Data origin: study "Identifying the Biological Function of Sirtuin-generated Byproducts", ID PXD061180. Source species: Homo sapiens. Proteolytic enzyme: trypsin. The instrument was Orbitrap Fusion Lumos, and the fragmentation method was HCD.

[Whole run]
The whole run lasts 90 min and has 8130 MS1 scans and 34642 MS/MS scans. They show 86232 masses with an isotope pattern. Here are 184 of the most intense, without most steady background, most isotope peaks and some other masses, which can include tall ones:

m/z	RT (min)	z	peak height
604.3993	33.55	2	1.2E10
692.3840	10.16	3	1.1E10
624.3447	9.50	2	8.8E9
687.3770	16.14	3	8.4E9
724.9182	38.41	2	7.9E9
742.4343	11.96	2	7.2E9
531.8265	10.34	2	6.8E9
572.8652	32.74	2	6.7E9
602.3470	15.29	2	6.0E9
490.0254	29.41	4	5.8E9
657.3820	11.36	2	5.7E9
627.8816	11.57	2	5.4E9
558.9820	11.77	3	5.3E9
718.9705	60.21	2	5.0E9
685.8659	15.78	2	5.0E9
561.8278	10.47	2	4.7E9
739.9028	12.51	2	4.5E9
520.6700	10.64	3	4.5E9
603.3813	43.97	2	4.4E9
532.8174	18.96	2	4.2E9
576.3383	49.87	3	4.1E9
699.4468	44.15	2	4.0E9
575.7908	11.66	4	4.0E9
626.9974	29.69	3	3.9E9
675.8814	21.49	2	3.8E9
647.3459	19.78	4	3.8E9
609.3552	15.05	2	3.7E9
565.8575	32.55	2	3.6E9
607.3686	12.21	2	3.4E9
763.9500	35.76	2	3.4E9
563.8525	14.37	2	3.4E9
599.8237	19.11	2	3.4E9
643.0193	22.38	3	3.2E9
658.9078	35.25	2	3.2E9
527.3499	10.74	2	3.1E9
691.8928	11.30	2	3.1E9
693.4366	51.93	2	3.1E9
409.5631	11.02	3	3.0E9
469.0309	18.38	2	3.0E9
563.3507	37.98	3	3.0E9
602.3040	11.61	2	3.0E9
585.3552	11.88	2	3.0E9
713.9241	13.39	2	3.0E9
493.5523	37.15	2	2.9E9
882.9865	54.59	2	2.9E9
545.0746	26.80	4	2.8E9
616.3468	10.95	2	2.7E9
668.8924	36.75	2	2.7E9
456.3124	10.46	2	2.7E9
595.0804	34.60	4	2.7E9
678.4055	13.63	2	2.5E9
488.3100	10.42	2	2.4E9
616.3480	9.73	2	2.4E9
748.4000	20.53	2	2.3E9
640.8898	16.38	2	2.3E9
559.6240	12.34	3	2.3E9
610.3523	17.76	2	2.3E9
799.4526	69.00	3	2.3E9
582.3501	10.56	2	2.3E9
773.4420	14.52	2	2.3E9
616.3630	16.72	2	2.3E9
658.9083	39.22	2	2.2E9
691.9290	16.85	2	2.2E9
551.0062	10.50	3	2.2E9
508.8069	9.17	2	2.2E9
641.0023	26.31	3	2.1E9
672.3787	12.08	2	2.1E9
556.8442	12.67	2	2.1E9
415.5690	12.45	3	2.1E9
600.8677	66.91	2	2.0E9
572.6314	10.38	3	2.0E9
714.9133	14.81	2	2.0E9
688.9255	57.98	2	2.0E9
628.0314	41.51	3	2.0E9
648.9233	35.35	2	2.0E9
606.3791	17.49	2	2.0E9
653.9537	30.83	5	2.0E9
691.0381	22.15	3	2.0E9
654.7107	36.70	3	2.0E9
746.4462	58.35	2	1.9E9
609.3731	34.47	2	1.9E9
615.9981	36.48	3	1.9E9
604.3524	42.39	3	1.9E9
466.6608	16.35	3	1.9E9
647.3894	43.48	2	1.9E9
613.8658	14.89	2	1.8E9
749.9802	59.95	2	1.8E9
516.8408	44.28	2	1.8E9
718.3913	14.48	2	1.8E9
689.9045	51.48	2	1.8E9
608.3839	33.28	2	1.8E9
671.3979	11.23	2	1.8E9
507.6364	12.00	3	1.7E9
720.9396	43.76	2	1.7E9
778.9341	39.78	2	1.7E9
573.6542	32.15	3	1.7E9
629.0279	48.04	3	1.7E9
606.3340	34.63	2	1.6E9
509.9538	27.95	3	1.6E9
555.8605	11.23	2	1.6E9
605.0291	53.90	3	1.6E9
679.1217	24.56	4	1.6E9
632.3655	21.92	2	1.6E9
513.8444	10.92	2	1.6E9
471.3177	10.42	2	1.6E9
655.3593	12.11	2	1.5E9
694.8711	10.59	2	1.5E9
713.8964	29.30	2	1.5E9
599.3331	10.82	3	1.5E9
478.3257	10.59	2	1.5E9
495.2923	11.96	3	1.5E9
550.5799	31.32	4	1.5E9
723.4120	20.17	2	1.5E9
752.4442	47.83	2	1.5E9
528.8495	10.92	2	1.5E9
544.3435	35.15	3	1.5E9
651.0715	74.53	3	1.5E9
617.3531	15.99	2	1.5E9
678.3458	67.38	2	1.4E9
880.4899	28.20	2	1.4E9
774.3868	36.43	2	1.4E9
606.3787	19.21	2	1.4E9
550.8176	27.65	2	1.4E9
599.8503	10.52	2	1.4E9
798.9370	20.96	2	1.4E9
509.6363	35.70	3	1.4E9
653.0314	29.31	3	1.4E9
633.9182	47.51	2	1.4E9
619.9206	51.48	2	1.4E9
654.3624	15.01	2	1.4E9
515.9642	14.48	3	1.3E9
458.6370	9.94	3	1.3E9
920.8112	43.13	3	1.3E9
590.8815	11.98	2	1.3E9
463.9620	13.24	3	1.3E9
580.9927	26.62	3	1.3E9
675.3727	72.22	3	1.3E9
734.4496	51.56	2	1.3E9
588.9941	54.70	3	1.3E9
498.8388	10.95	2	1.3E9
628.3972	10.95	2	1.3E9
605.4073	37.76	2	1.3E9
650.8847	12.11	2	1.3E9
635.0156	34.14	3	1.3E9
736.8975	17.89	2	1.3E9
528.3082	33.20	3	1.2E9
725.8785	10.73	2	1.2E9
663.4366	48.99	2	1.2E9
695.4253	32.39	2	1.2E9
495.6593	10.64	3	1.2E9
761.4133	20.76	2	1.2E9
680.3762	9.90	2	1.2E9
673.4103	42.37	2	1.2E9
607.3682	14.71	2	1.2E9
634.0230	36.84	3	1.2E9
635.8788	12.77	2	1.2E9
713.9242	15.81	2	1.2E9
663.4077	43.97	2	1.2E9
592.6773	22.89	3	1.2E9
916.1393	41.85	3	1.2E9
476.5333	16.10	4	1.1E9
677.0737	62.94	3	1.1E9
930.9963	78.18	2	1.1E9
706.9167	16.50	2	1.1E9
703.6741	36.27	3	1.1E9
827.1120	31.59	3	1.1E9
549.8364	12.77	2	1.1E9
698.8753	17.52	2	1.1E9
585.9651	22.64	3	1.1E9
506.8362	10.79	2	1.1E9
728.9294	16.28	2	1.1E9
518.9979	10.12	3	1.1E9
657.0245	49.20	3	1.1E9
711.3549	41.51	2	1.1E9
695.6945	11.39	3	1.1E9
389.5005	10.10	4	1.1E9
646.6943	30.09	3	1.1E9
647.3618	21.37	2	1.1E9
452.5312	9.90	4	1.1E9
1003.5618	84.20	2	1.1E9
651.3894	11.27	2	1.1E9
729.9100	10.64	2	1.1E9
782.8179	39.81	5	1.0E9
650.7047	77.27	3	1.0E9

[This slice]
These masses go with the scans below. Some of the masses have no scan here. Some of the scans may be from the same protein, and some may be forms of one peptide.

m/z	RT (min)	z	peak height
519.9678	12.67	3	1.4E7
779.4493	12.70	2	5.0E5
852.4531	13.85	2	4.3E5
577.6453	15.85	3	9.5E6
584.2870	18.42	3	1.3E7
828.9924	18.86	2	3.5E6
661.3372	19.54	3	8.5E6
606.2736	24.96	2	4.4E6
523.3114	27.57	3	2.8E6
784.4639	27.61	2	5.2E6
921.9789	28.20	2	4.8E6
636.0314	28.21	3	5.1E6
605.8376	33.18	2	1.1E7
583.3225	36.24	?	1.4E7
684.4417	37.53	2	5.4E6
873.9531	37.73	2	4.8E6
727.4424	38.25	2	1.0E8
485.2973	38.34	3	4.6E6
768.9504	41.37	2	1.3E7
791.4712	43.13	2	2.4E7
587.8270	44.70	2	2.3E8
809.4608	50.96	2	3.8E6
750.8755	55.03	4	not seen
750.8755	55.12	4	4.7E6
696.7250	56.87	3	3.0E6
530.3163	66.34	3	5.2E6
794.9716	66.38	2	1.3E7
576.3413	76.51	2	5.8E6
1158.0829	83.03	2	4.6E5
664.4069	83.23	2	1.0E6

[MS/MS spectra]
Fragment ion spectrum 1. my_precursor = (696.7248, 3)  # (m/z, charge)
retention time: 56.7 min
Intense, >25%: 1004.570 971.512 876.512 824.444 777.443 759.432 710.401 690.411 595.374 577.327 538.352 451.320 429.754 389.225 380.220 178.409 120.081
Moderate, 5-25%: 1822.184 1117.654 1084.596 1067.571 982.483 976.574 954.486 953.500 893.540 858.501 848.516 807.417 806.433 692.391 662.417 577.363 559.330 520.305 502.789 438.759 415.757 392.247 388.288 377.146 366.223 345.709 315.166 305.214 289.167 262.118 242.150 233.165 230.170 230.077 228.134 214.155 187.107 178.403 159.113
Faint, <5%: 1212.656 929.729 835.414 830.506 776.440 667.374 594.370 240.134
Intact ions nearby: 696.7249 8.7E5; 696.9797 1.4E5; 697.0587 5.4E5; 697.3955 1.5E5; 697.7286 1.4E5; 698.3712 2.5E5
Suggested sequence: [TMTpro]-SQGLSVQLFNDGSK[TMTpro] (confident)
Peak labels: imm F (120.08) | int. SV-CO (159.11) | int. SV (187.11) | int. QL-CO (214.16) | int. VQ (228.13) | int. ND (230.08) | int. QL (242.15) | int. FN (262.12) | cleaved tag (305.21) | int. SVQ (315.17) | int. FND (377.15) | b1 (392.25) | y1 (451.32) | b2 (520.31) | y2 (538.35) | b3 (577.33) | y3-H2O (577.36) | y3 (595.37) | a4 (662.42) | b4 (690.41) | y4-H2O (692.39) | y4 (710.40) | b5-H2O (759.43) | b5 (777.44) | y5-H2O (806.43) | y5-NH3 (807.42) | y5 (824.44) | a6 (848.52) | b6-H2O (858.50) | b6 (876.51) | y6-H2O (953.50) | y6-NH3 (954.49) | y6 (971.51) | a7 (976.57) | b7 (1004.57) | y7-NH3 (1067.57) | y7 (1084.60) | b8 (1117.65) | y8 (1212.66)

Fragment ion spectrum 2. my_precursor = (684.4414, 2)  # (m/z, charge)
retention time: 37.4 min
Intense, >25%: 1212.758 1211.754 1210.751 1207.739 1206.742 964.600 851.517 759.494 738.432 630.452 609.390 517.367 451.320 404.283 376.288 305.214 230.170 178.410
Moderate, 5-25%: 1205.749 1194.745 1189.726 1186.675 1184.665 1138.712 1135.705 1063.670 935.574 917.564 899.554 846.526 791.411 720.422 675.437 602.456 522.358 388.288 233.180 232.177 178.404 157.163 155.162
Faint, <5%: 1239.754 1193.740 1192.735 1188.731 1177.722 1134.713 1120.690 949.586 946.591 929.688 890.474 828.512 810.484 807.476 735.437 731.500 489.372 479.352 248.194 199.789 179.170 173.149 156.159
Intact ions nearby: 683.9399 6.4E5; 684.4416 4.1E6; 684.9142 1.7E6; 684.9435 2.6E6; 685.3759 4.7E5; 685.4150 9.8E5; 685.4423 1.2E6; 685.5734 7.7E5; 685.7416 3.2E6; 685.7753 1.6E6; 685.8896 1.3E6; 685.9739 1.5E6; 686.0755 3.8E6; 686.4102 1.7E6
Suggested sequence: [TMTpro]-VLLESAK[TMTpro] (confident)
Peak labels: cleaved tag (305.21) | a1 (376.29) | b1 (404.28) | y1 (451.32) | a2 (489.37) | b2 (517.37) | y2 (522.36) | a3 (602.46) | y3 (609.39) | b3 (630.45) | precursor-H2O++ (675.44) | y4-H2O (720.42) | a4 (731.50) | y4 (738.43) | b4 (759.49) | b5-H2O (828.51) | b5 (846.53) | y5 (851.52) | b6-H2O (899.55) | b6 (917.56) | y6-H2O (946.59) | y6 (964.60)

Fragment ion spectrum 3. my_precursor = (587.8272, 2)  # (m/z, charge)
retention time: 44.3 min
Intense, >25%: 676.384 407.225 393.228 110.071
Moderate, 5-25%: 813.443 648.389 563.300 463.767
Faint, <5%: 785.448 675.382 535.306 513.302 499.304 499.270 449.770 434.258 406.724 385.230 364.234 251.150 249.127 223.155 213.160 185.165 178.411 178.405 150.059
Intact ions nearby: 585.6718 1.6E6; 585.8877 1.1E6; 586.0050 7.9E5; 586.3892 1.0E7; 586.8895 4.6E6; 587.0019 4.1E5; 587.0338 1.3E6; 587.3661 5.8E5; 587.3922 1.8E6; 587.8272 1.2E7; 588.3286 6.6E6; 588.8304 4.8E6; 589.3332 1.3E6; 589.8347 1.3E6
Suggested sequence: [TMTpro]-EELMLVH (possible)
Peak labels: imm H (110.07) | int. LV-CO (185.17) | int. LV (213.16) | b1 (434.26) | y4 (499.27) | a2 (535.31) | b2 (563.30) | a3 (648.39) | b3 (676.38)

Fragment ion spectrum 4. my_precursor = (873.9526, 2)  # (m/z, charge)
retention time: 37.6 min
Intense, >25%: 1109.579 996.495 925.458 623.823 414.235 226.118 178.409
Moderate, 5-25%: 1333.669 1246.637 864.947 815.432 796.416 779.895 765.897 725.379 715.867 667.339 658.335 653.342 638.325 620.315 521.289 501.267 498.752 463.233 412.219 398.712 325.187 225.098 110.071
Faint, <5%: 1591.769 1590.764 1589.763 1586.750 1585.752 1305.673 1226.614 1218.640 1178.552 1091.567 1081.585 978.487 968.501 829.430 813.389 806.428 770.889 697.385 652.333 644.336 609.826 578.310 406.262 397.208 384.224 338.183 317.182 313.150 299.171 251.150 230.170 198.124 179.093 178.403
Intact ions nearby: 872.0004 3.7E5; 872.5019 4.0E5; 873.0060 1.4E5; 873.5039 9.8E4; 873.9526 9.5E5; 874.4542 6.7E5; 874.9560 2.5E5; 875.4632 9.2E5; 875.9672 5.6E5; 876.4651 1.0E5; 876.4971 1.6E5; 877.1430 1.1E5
Suggested sequence: [TMTpro]-TDGFAEAIHSPQVA (confident)
Peak labels: imm H (110.07) | int. PQ-CO (198.12) | int. HS (225.10) | int. PQ (226.12) | int. IH (251.15) | y3-H2O (299.17) | int. SPQ (313.15) | y3 (317.18) | int. PQV (325.19) | int. IHS (338.18) | y4-NH3 (397.21) | b1 (406.26) | int. SPQV (412.22) | y4 (414.24) | y5 (501.27) | b2 (521.29) | b3 (578.31) | y6-H2O (620.32) | b9++ (623.82) | y6 (638.33) | b10-H2O++ (658.34) | b10++ (667.34) | a4 (697.39) | b11++ (715.87) | b4 (725.38) | b12-H2O++ (770.89) | b12++ (779.90) | b5 (796.42) | b13++ (829.43) | precursor-H2O++ (864.95) | b6 (925.46) | a7 (968.50) | b7-H2O (978.49) | b7 (996.50) | a8 (1081.59) | b8-H2O (1091.57) | b8 (1109.58) | a9 (1218.64) | y12 (1226.61) | b9 (1246.64) | a10 (1305.67) | b10 (1333.67)

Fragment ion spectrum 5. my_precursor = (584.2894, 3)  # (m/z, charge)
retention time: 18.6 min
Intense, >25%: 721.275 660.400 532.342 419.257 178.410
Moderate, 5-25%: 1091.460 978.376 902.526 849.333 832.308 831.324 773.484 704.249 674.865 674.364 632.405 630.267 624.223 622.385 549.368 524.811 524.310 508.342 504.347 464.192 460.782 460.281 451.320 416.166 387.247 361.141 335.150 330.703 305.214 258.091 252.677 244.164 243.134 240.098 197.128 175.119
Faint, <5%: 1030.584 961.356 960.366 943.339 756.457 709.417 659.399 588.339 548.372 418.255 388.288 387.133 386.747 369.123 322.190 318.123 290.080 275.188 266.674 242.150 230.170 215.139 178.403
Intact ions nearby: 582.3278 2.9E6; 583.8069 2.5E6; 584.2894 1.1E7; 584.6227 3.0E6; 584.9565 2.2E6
Suggested sequence: [TMTpro]-NIQLEQPC[Carbamidomethyl]EC[Carbamidomethyl]R (confident)
Peak labels: y1 (175.12) | int. LE-CO (215.14) | int. IQ (242.15) | int. LE (243.13) | int. PC[Carbamidomethyl] (258.09) | int. C[Carbamidomethyl]E (290.08) | cleaved tag (305.21) | y2-NH3 (318.12) | y2 (335.15) | y5++ (361.14) | int. PC[Carbamidomethyl]E-H2O (369.12) | int. PC[Carbamidomethyl]E (387.13) | y6-H2O++ (416.17) | b1 (419.26) | y3 (464.19) | a2 (504.35) | b2 (532.34) | y4 (624.22) | a3 (632.41) | b3 (660.40) | y5-NH3 (704.25) | y5 (721.28) | b4-NH3 (756.46) | b4 (773.48) | y6-H2O (831.32) | y6-NH3 (832.31) | y6 (849.33) | b5 (902.53) | y7-H2O (960.37) | y7-NH3 (961.36) | y7 (978.38) | b6 (1030.58) | y8 (1091.46)

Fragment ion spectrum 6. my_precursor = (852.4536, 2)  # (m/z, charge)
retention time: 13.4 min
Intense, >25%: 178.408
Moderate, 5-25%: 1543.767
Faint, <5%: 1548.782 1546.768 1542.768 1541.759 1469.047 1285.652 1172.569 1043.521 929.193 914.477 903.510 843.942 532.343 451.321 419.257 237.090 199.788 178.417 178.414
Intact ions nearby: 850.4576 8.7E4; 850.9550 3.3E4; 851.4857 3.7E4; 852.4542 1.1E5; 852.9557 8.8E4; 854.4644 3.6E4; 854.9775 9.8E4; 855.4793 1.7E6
Suggested sequence: [TMTpro]-NIEELQQQNQR (probable)
Peak labels: b1 (419.26) | b2 (532.34) | precursor-NH3++ (843.94) | b5 (903.51) | y7 (914.48) | y8 (1043.52) | y9 (1172.57) | y10 (1285.65)

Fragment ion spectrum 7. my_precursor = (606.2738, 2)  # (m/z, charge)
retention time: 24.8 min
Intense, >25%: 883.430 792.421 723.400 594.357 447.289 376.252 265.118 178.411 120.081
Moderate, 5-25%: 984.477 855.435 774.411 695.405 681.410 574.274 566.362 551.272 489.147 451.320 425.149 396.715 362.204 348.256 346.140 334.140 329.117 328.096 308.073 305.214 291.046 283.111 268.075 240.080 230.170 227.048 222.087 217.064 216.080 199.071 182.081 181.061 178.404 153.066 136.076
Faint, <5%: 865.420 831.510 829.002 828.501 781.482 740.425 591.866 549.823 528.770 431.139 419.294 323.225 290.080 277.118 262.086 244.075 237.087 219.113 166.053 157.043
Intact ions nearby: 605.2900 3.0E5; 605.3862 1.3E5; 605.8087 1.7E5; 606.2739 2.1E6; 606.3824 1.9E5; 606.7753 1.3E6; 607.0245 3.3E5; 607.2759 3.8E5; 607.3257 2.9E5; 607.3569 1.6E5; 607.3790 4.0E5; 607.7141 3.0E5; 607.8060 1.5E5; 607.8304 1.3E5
Suggested sequence: [TMTpro]-AAFEC[Carbamidomethyl]M[Oxidation]Y (confident)
Peak labels: imm F (120.08) | imm Y (136.08) | y1 (182.08) | int. AF (219.11) | int. EC[Carbamidomethyl]-CO (262.09) | y2-CH4SO (265.12) | int. FE (277.12) | int. EC[Carbamidomethyl] (290.08) | cleaved tag (305.21) | int. C[Carbamidomethyl]M[Oxidation] (308.07) | y2 (329.12) | a1 (348.26) | b1 (376.25) | a2 (419.29) | y3-CH4SO (425.15) | b2 (447.29) | y3 (489.15) | a3 (566.36) | precursor-CH4SO++ (574.27) | b3 (594.36) | a4 (695.41) | b4 (723.40) | a5 (855.44) | b5-H2O (865.42) | b5 (883.43)

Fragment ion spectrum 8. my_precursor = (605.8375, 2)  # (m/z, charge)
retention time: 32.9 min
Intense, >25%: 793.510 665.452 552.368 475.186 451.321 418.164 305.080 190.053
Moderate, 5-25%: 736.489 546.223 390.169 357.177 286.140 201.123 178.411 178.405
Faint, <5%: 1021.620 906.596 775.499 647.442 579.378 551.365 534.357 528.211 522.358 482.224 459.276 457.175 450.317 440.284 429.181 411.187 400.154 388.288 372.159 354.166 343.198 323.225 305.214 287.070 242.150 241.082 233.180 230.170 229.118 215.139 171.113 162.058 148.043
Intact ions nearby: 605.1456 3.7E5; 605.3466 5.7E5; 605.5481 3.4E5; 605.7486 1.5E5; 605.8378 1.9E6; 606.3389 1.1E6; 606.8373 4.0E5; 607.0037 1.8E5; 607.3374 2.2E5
Suggested sequence: [Acetyl]-M[Oxidation]DLGAITK[TMTpro] (confident)
Peak labels: a1 (162.06) | int. LG (171.11) | b1 (190.05) | int. DL-CO (201.12) | int. IT (215.14) | int. DL (229.12) | b2-CH4SO (241.08) | int. LGA (242.15) | int. DLG (286.14) | b2-H2O (287.07) | b2 (305.08) | cleaved tag (305.21) | int. GAIT (343.20) | b3-CH4SO (354.17) | int. DLGA (357.18) | a3 (390.17) | b3-H2O (400.15) | b4-CH4SO (411.19) | b3 (418.16) | y1 (451.32) | b4-H2O (457.18) | b4 (475.19) | b5-CH4SO (482.22) | b5-H2O (528.21) | y2-H2O (534.36) | b5 (546.22) | y2 (552.37) | y3-H2O (647.44) | y3 (665.45) | y4 (736.49) | y5-H2O (775.50) | y5 (793.51) | y6 (906.60) | y7 (1021.62)

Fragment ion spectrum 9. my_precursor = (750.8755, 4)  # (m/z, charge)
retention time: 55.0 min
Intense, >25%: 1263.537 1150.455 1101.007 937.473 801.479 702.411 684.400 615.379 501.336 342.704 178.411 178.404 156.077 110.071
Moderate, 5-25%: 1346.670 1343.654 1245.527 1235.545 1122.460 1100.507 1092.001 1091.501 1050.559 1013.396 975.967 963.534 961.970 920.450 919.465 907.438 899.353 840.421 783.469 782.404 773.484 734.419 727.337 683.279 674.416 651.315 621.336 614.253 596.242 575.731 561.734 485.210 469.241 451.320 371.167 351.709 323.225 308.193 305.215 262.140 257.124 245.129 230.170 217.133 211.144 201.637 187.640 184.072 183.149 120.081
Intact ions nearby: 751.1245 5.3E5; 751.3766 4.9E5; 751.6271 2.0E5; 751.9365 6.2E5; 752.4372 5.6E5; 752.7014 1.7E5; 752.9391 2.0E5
Suggested sequence: [TMTpro]-PVNSVPFEDGHTDNHLPLLENNTH (confident)
Peak labels: imm H (110.07) | imm F (120.08) | y1 (156.08) | int. LP-CO (183.15) | int. LP (211.14) | int. PF-CO (217.13) | int. PF (245.13) | y2 (257.12) | cleaved tag (305.22) | y3 (371.17) | y8++ (469.24) | y4 (485.21) | b2 (501.34) | y5-H2O (596.24) | y5 (614.25) | b3 (615.38) | a4 (674.42) | int. PFEDGH (683.28) | b4-H2O (684.40) | b4 (702.41) | y6 (727.34) | a5 (773.48) | b5-H2O (783.47) | b5 (801.48) | y7 (840.42) | b14++ (907.44) | y8-H2O (919.47) | y8-NH3 (920.45) | y8 (937.47) | b15++ (975.97) | y9 (1050.56) | y19-H2O++ (1091.50) | y19-NH3++ (1092.00) | y19++ (1100.51) | y19++ 13C (1101.01)

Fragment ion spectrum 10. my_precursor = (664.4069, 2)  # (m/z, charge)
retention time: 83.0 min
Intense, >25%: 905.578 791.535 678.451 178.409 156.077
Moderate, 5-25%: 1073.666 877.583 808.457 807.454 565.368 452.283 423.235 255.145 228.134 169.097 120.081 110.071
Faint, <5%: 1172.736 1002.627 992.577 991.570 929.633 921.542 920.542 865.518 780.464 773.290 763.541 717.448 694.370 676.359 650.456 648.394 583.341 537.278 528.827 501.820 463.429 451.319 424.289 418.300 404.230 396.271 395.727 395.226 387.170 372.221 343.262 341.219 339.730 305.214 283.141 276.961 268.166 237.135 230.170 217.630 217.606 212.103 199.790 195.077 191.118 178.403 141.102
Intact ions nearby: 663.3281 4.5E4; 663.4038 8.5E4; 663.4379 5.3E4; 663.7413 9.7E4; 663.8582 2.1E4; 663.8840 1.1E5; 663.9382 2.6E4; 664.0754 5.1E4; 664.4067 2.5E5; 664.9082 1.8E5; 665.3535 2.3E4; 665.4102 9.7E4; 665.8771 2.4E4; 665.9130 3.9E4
Suggested sequence: [TMTpro]-FLLLNPAVH (confident)
Peak labels: imm H (110.07) | imm F (120.08) | int. PA-CO (141.10) | y1 (156.08) | int. PA (169.10) | int. NP (212.10) | int. LN (228.13) | y2-H2O (237.14) | y2 (255.15) | int. PAV (268.17) | int. NPA (283.14) | cleaved tag (305.21) | int. LLN (341.22) | y4 (423.24) | a1 (424.29) | b1 (452.28) | y5 (537.28) | b2 (565.37) | a3 (650.46) | b3 (678.45) | a4 (763.54) | b4 (791.54) | a5 (877.58) | b5 (905.58) | b6 (1002.63) | b7 (1073.67) | b8 (1172.74)

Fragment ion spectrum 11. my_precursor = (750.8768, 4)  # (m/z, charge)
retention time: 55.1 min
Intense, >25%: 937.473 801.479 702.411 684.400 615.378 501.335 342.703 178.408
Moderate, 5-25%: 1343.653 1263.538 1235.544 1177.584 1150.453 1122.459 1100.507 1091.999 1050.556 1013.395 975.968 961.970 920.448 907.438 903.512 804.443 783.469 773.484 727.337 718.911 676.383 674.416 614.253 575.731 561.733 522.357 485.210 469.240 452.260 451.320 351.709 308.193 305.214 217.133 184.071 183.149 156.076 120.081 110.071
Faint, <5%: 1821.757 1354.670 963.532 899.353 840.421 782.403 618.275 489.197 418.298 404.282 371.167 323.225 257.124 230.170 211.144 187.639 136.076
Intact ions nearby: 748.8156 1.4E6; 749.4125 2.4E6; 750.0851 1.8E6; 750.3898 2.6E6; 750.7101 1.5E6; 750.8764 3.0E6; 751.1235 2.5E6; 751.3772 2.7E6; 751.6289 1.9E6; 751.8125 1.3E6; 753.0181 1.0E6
Same precursor as scan 9 and at about the same time. Shared peaks include that scan's y4, y5, y6, y7, y8, y8++, y9 and y19++.
Suggested sequence: [TMTpro]-PVNSVPFEDGHTDNHLPLLENNTH (confident)
Peak labels: imm H (110.07) | imm F (120.08) | y1 (156.08) | int. LP-CO (183.15) | int. LP (211.14) | y2 (257.12) | cleaved tag (305.21) | y3 (371.17) | y8++ (469.24) | y4 (485.21) | int. PFED (489.20) | b2 (501.34) | y5 (614.25) | b3 (615.38) | a4 (674.42) | b4-H2O (684.40) | b4 (702.41) | y6 (727.34) | a5 (773.48) | b5-H2O (783.47) | b5 (801.48) | y7 (840.42) | b14++ (907.44) | y8-NH3 (920.45) | y8 (937.47) | b15++ (975.97) | y9 (1050.56) | y19-NH3++ (1092.00) | y19++ (1100.51)

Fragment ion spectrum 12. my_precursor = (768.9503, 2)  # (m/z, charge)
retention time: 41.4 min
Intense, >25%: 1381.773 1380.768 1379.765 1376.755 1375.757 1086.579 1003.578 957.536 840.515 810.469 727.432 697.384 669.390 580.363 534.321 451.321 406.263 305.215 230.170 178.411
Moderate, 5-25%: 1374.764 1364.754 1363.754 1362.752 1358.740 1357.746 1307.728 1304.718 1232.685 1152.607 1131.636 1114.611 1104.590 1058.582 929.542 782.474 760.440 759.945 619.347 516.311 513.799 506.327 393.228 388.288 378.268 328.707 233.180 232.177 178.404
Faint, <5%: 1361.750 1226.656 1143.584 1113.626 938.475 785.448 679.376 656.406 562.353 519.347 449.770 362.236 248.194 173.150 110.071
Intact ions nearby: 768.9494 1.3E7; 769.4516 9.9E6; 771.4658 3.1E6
Suggested sequence: [TMTpro]-TQYLFEK[TMTpro] (confident)
Peak labels: cleaved tag (305.22) | a1 (378.27) | b1 (406.26) | y1 (451.32) | a2 (506.33) | b2-H2O (516.31) | b2 (534.32) | y2-H2O (562.35) | y2 (580.36) | a3 (669.39) | b3-H2O (679.38) | b3 (697.38) | y3 (727.43) | precursor-H2O++ (759.95) | precursor-NH3++ (760.44) | a4 (782.47) | b4 (810.47) | y4 (840.52) | a5 (929.54) | b5 (957.54) | y5 (1003.58) | a6 (1058.58) | b6 (1086.58) | y6-H2O (1113.63) | y6-NH3 (1114.61) | y6 (1131.64)

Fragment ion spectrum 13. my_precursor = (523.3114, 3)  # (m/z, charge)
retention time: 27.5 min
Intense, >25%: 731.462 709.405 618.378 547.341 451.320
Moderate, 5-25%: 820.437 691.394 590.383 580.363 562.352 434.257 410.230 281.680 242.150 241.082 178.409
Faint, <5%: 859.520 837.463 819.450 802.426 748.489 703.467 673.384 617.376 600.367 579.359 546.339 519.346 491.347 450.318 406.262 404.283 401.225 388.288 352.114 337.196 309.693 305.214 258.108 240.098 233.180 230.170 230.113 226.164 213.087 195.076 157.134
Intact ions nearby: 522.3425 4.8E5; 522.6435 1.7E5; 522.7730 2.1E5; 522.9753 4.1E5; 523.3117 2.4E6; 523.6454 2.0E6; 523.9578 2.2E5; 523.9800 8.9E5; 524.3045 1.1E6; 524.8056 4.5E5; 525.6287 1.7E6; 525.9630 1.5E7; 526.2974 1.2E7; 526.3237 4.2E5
Suggested sequence: [TMTpro]-ELALQEEK[TMTpro] (confident)
Peak labels: y1++ (226.16) | int. QE-CO (230.11) | int. QE-H2O (240.10) | int. LQ (242.15) | int. QE (258.11) | y2-H2O++ (281.68) | cleaved tag (305.21) | a1 (406.26) | y4-H2O++ (410.23) | b1 (434.26) | y1 (451.32) | a2 (519.35) | b2 (547.34) | y2-H2O (562.35) | y2 (580.36) | a3 (590.38) | b3-H2O (600.37) | b3 (618.38) | y3-H2O (691.39) | a4 (703.47) | y3 (709.41) | b4 (731.46) | y4-H2O (819.45) | y4-NH3 (820.44) | y4 (837.46) | b5 (859.52)

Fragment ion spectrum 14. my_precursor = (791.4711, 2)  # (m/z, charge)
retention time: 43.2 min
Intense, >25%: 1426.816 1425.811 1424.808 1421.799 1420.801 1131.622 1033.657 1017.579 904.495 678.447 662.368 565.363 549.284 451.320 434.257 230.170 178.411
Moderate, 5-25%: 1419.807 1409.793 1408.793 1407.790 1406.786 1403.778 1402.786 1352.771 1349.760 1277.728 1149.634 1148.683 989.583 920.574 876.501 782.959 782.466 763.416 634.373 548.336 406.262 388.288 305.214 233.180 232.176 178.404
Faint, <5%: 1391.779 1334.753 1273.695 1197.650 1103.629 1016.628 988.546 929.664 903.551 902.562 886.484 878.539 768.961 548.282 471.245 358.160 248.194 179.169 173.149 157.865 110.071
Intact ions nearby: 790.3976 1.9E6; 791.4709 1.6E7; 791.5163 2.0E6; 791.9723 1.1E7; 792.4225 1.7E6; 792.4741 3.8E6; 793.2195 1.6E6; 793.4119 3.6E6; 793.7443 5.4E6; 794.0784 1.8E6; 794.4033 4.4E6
Suggested sequence: [TMTpro]-EDLELINK[TMTpro] (probable)
Peak labels: cleaved tag (305.21) | int. DLE (358.16) | a1 (406.26) | b1 (434.26) | y1 (451.32) | int. DLEL (471.25) | y2-NH3 (548.34) | b2 (549.28) | y2 (565.36) | a3 (634.37) | b3 (662.37) | y3 (678.45) | precursor-H2O++ (782.47) | precursor-NH3++ (782.96) | a5 (876.50) | b5-H2O (886.48) | y5-H2O (902.56) | y5-NH3 (903.55) | b5 (904.50) | y5 (920.57) | a6 (989.58) | y6-NH3 (1016.63) | b6 (1017.58) | y6 (1033.66) | a7 (1103.63) | b7 (1131.62) | y7 (1148.68)

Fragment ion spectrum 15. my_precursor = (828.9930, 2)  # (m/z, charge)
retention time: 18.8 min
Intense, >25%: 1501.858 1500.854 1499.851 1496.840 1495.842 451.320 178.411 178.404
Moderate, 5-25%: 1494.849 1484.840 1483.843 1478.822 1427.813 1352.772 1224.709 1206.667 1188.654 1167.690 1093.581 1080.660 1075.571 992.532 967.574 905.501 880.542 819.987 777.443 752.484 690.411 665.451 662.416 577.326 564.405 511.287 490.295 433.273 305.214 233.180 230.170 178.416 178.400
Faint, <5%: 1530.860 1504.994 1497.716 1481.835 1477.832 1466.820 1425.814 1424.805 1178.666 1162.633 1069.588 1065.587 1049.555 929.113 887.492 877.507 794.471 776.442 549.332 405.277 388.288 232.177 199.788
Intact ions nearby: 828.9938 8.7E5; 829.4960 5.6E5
Suggested sequence: [TMTpro]-QGSLSQSTLK[TMTpro] (confident)
Peak labels: cleaved tag (305.21) | a1 (405.28) | b1 (433.27) | y1 (451.32) | b2 (490.30) | a3 (549.33) | y2 (564.41) | b3 (577.33) | a4 (662.42) | y3 (665.45) | b4 (690.41) | y4 (752.48) | b5 (777.44) | precursor-H2O++ (819.99) | a6 (877.51) | y5 (880.54) | b6-H2O (887.49) | b6 (905.50) | y6 (967.57) | b7 (992.53) | a8 (1065.59) | b8-H2O (1075.57) | y7 (1080.66) | b8 (1093.58) | y8 (1167.69) | a9 (1178.67) | b9-H2O (1188.65) | b9 (1206.67) | y9 (1224.71)

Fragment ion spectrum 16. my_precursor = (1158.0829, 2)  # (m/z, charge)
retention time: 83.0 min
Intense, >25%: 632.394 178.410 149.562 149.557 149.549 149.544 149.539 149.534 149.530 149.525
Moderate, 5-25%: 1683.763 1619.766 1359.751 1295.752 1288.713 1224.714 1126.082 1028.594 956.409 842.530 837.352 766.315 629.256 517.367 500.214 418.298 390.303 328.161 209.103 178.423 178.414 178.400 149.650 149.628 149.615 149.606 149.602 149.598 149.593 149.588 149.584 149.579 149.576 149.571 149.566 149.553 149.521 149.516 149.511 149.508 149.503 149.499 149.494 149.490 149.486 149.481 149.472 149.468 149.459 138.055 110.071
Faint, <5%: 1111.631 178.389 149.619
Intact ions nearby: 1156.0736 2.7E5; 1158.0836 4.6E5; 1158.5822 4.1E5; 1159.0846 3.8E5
Suggested sequence: [TMTpro]-LVDPLGEM[Oxidation]LAPSWEEHAT (probable)
Peak labels: imm H (110.07) | y3 (328.16) | a1 (390.30) | b1 (418.30) | b2 (517.37) | b3 (632.39) | b5 (842.53) | y8 (956.41) | b7 (1028.59) | b8-CH4SO (1111.63) | precursor-CH4SO++ (1126.08) | b9-CH4SO (1224.71) | b9 (1288.71) | b10-CH4SO (1295.75) | b10 (1359.75) | y15-CH4SO (1619.77) | y15 (1683.76)

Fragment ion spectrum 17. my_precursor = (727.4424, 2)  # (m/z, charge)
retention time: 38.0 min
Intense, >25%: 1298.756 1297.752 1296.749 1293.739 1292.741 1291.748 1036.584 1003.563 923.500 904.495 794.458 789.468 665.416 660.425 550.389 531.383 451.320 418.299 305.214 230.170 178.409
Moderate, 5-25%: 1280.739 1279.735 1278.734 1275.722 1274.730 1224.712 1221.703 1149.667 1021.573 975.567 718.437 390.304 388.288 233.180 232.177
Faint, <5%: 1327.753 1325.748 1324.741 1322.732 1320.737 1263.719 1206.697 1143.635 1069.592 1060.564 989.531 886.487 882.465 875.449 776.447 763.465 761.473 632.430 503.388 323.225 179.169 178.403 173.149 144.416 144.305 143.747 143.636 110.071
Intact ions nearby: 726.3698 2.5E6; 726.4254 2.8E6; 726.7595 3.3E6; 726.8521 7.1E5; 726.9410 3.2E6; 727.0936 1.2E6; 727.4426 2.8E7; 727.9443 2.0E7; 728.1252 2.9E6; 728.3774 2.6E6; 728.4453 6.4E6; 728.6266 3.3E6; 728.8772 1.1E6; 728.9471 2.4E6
Suggested sequence: [TMTpro]-LLEEDVK[TMTpro] (confident)
Peak labels: cleaved tag (305.21) | a1 (390.30) | b1 (418.30) | y1 (451.32) | a2 (503.39) | b2 (531.38) | y2 (550.39) | a3 (632.43) | b3 (660.43) | y3 (665.42) | precursor-H2O++ (718.44) | a4 (761.47) | y4-H2O (776.45) | b4 (789.47) | y4 (794.46) | b5-H2O (886.49) | b5 (904.50) | y5 (923.50) | a6 (975.57) | b6 (1003.56) | y6 (1036.58)

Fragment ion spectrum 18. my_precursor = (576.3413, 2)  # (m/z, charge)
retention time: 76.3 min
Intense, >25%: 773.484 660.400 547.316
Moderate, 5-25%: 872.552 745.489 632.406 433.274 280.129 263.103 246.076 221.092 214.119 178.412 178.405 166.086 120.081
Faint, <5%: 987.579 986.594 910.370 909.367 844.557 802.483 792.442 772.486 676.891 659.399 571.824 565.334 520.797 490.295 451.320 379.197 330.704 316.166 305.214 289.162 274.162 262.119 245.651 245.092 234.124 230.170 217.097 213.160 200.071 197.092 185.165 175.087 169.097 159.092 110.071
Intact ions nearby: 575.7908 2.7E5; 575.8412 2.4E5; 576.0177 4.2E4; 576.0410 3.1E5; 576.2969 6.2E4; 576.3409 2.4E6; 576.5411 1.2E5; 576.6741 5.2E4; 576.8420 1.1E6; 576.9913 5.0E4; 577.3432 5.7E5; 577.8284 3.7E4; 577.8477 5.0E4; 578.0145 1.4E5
Suggested sequence: [TMTpro]-QGGLLVNF (confident)
Peak labels: imm F (120.08) | y1 (166.09) | int. LV-CO (185.17) | int. LV (213.16) | int. VN (214.12) | y2-H2O (262.12) | y2-NH3 (263.10) | y2 (280.13) | cleaved tag (305.21) | y3 (379.20) | b1 (433.27) | b2 (490.30) | b3 (547.32) | a4 (632.41) | b4 (660.40) | a5 (745.49) | b5 (773.48) | a6 (844.56) | b6 (872.55) | b7 (986.59)

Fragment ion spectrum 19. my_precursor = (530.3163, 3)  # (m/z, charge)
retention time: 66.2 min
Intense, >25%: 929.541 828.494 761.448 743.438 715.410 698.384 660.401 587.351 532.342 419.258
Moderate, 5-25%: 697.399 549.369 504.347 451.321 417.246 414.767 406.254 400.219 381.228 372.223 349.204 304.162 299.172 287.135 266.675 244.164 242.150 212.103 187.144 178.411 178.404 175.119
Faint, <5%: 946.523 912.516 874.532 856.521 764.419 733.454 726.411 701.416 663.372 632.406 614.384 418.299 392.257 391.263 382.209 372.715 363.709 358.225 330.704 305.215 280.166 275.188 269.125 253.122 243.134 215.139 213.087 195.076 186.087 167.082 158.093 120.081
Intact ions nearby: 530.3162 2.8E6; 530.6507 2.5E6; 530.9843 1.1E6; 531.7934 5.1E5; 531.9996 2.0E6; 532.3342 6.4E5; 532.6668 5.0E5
Suggested sequence: [TMTpro]-NLQTIQGILER (confident)
Peak labels: y1-NH3 (158.09) | y1 (175.12) | int. QG (186.09) | int. TI-CO (187.14) | int. TI (215.14) | int. LQ (242.15) | int. LE (243.13) | y2-NH3 (287.14) | int. IQG (299.17) | y2 (304.16) | cleaved tag (305.22) | y6-H2O++ (349.20) | a1 (391.26) | y3-NH3 (400.22) | y3 (417.25) | b1 (419.26) | a2 (504.35) | b2 (532.34) | y5 (587.35) | a3 (632.41) | b3 (660.40) | y6-H2O (697.40) | y6-NH3 (698.38) | y6 (715.41) | a4 (733.45) | b4-H2O (743.44) | b4 (761.45) | y7 (828.49) | b5-H2O (856.52) | b5 (874.53) | y8-NH3 (912.52) | y8 (929.54)

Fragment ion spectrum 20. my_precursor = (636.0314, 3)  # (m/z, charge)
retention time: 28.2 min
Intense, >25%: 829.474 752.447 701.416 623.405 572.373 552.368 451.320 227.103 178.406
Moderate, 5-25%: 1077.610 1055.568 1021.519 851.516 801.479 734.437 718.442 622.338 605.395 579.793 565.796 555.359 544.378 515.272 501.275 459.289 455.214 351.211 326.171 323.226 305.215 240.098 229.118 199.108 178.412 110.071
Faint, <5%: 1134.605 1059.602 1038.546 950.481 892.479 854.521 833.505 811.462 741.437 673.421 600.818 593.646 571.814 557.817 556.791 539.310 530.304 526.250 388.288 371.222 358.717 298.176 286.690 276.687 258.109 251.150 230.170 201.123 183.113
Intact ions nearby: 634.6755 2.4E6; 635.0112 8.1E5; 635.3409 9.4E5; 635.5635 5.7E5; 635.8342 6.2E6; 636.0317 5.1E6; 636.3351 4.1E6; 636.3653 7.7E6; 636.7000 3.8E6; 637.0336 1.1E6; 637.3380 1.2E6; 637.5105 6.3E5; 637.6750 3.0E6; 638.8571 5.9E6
Suggested sequence: [TMTpro]-PGLEQPEVEATK[TMTpro] (confident)
Peak labels: int. PE-CO (199.11) | int. EV-CO (201.12) | int. PE (227.10) | int. EV (229.12) | int. EQ-H2O (240.10) | int. EQ (258.11) | y2++ (276.69) | cleaved tag (305.22) | int. PEV (326.17) | y1 (451.32) | int. PEVE (455.21) | b2 (459.29) | int. PEVEA (526.25) | y7-H2O++ (530.30) | y7++ (539.31) | a3 (544.38) | y2 (552.37) | b3 (572.37) | y3-H2O (605.40) | y3 (623.41) | a4 (673.42) | b4 (701.42) | y4-H2O (734.44) | y4 (752.45) | a5 (801.48) | b5-H2O (811.46) | b5 (829.47) | y5-H2O (833.51) | y5 (851.52) | b7-NH3 (1038.55) | b7 (1055.57) | y7-H2O (1059.60) | y7 (1077.61)

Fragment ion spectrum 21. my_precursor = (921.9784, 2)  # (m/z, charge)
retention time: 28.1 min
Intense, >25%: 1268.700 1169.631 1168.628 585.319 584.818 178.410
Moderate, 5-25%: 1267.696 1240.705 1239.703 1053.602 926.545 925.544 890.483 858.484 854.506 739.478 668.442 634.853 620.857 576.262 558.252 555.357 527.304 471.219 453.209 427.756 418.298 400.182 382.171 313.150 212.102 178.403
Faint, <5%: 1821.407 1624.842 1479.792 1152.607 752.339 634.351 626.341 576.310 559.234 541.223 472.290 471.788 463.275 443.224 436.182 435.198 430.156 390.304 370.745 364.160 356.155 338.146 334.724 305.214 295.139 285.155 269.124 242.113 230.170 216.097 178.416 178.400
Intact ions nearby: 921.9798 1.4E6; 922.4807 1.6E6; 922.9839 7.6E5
Suggested sequence: [TMTpro]-LHLADAQDVPNTSAS (confident)
Peak labels: int. PNT-H2O (295.14) | cleaved tag (305.21) | int. PNT (313.15) | a1 (390.30) | int. PNTS (400.18) | b1 (418.30) | int. DAQD (430.16) | int. PNTSA (471.22) | b7++ (527.30) | b2 (555.36) | y6-H2O (558.25) | y6-NH3 (559.23) | y6 (576.26) | b8-NH3++ (576.31) | b8++ (584.82) | b9++ (634.35) | b3 (668.44) | b4 (739.48) | b5 (854.51) | b6 (925.54) | b7 (1053.60) | b8 (1168.63) | b8 13C (1169.63) | a9 (1239.70) | b9 (1267.70)

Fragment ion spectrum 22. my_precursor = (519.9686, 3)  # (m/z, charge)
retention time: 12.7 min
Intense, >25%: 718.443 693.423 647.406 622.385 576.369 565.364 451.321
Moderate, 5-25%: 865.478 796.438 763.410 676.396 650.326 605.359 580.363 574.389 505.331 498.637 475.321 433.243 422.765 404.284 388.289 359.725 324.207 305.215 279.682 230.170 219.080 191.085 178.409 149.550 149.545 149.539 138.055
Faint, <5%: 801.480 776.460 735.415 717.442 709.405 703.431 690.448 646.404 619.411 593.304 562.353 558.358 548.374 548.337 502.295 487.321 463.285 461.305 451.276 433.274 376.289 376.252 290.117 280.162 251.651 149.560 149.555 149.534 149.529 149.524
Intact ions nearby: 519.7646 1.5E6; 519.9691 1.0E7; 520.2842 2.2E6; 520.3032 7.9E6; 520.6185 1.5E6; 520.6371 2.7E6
Suggested sequence: [TMTpro]-VTAAAM[Oxidation]AGNK[TMTpro] (confident)
Peak labels: int. AM[Oxidation]-CO (191.09) | int. AM[Oxidation] (219.08) | int. AAM[Oxidation] (290.12) | cleaved tag (305.22) | a1 (376.29) | b1 (404.28) | y1 (451.32) | b2-H2O (487.32) | precursor-CH4SO+++ (498.64) | b2 (505.33) | y2-NH3 (548.34) | a3 (548.37) | b3-H2O (558.36) | y2 (565.36) | b3 (576.37) | y3-NH3 (605.36) | a4 (619.41) | y3 (622.39) | b4 (647.41) | y4-NH3 (676.40) | a5 (690.45) | y4 (693.42) | b5 (718.44) | y5-CH4SO (776.46) | b6-CH4SO (801.48) | b6 (865.48)

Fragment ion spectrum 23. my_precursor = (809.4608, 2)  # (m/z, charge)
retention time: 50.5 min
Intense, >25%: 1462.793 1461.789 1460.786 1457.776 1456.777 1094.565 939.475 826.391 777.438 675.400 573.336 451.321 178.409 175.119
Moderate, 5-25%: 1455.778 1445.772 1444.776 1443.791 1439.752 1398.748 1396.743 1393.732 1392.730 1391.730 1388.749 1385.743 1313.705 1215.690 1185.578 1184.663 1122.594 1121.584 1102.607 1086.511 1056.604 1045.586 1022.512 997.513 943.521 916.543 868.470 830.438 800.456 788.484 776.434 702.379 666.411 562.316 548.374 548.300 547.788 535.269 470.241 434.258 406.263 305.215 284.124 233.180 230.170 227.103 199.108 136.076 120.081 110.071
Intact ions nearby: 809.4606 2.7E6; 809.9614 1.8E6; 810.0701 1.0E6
Suggested sequence: [TMTpro]-EQLIQEGLLDR (confident)
Peak labels: y1 (175.12) | cleaved tag (305.22) | a1 (406.26) | b1 (434.26) | b2 (562.32) | y5 (573.34) | b3 (675.40) | y6 (702.38) | b4 (788.48) | precursor-H2O++ (800.46) | y7 (830.44) | b5 (916.54) | y8 (943.52) | b6 (1045.59) | y9 (1056.60) | b7 (1102.61) | y10 (1184.66) | b8 (1215.69) | b10 (1443.79)

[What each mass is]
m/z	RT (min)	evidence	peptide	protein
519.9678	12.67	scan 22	[TMTpro]-VTAAAM[Oxidation]AGNK[TMTpro]	TPR
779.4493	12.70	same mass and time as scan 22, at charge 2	[TMTpro]-VTAAAM[Oxidation]AGNK[TMTpro]	TPR
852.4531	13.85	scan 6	[TMTpro]-NIEELQQQNQR	TPR
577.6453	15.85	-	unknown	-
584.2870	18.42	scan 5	[TMTpro]-NIQLEQPC[Carbamidomethyl]EC[Carbamidomethyl]R	HS6ST2
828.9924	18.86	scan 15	[TMTpro]-QGSLSQSTLK[TMTpro]	DDX11 (or a close relative)
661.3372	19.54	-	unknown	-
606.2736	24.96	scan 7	[TMTpro]-AAFEC[Carbamidomethyl]M[Oxidation]Y	CAND1 (or a close relative)
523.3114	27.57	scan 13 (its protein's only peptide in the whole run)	[TMTpro]-ELALQEEK[TMTpro]	AP1AR (rests on one peptide)
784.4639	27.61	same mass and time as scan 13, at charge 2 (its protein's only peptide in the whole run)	[TMTpro]-ELALQEEK[TMTpro]	AP1AR (rests on one peptide)
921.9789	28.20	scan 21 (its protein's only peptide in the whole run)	[TMTpro]-LHLADAQDVPNTSAS	CCDC28A (rests on one peptide)
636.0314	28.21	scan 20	[TMTpro]-PGLEQPEVEATK[TMTpro]	MVK
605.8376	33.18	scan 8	[Acetyl]-M[Oxidation]DLGAITK[TMTpro]	PGM3
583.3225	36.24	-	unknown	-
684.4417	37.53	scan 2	[TMTpro]-VLLESAK[TMTpro]	HS6ST2
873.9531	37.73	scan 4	[TMTpro]-TDGFAEAIHSPQVA	TPR
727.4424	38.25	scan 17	[TMTpro]-LLEEDVK[TMTpro]	TPR (or a close relative)
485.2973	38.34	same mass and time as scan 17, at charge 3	[TMTpro]-LLEEDVK[TMTpro]	TPR (or a close relative)
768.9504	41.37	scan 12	[TMTpro]-TQYLFEK[TMTpro]	HS6ST2
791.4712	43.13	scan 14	[TMTpro]-EDLELINK[TMTpro]	MVK
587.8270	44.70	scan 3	[TMTpro]-EELMLVH (uncertain)	HDAC6, if the peptide is right
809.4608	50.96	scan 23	[TMTpro]-EQLIQEGLLDR	HDAC6
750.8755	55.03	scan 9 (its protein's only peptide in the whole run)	[TMTpro]-PVNSVPFEDGHTDNHLPLLENNTH	ERGIC2 (rests on one peptide)
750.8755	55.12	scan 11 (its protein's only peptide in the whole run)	[TMTpro]-PVNSVPFEDGHTDNHLPLLENNTH	ERGIC2 (rests on one peptide)
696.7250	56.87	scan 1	[TMTpro]-SQGLSVQLFNDGSK[TMTpro]	PGM3
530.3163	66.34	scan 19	[TMTpro]-NLQTIQGILER	TPR
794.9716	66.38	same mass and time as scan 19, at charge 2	[TMTpro]-NLQTIQGILER	TPR
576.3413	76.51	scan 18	[TMTpro]-QGGLLVNF	CAND1
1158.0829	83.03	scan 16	[TMTpro]-LVDPLGEM[Oxidation]LAPSWEEHAT	PGM3
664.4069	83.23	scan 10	[TMTpro]-FLLLNPAVH	DDX11 (or a close relative)

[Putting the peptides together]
- Scans 1, 8 and 16: 3 peptides of Phosphoacetylglucosamine mutase (PGM3, O95394). These scans cover residues 1-8, 75-92 and 229-242 of its 542 residues.
- Scans 2, 5 and 12: 3 peptides of Heparan-sulfate 6-O-sulfotransferase 2 (HS6ST2, Q96MM7). These scans cover residues 249-259, 416-422 and 440-446 of its 605 residues.
- Scans 4, 6, 17, 19 and 22: 5 peptides of Nucleoprotein TPR (TPR, P12270). These scans cover residues 542-552, 818-828, 1327-1333, 1681-1690 and 2146-2159 of its 2363 residues. 1 of the peptides could also come from a close relative.
- Scans 7 and 18: 2 peptides of Cullin-associated NEDD8-dissociated protein 1 (CAND1, Q86VP6). These scans cover residues 165-172 and 1084-1090 of its 1230 residues. 1 of the peptides could also come from a close relative.
- Scans 10 and 15: 2 peptides of ATP-dependent DNA helicase DDX11 (DDX11, Q96FC9). These scans cover residues 587-605 of its 970 residues. Each could also come from a close relative.
- Scans 14 and 20: 2 peptides of Mevalonate kinase (MVK, Q03426). These scans cover residues 180-187 and 346-357 of its 396 residues.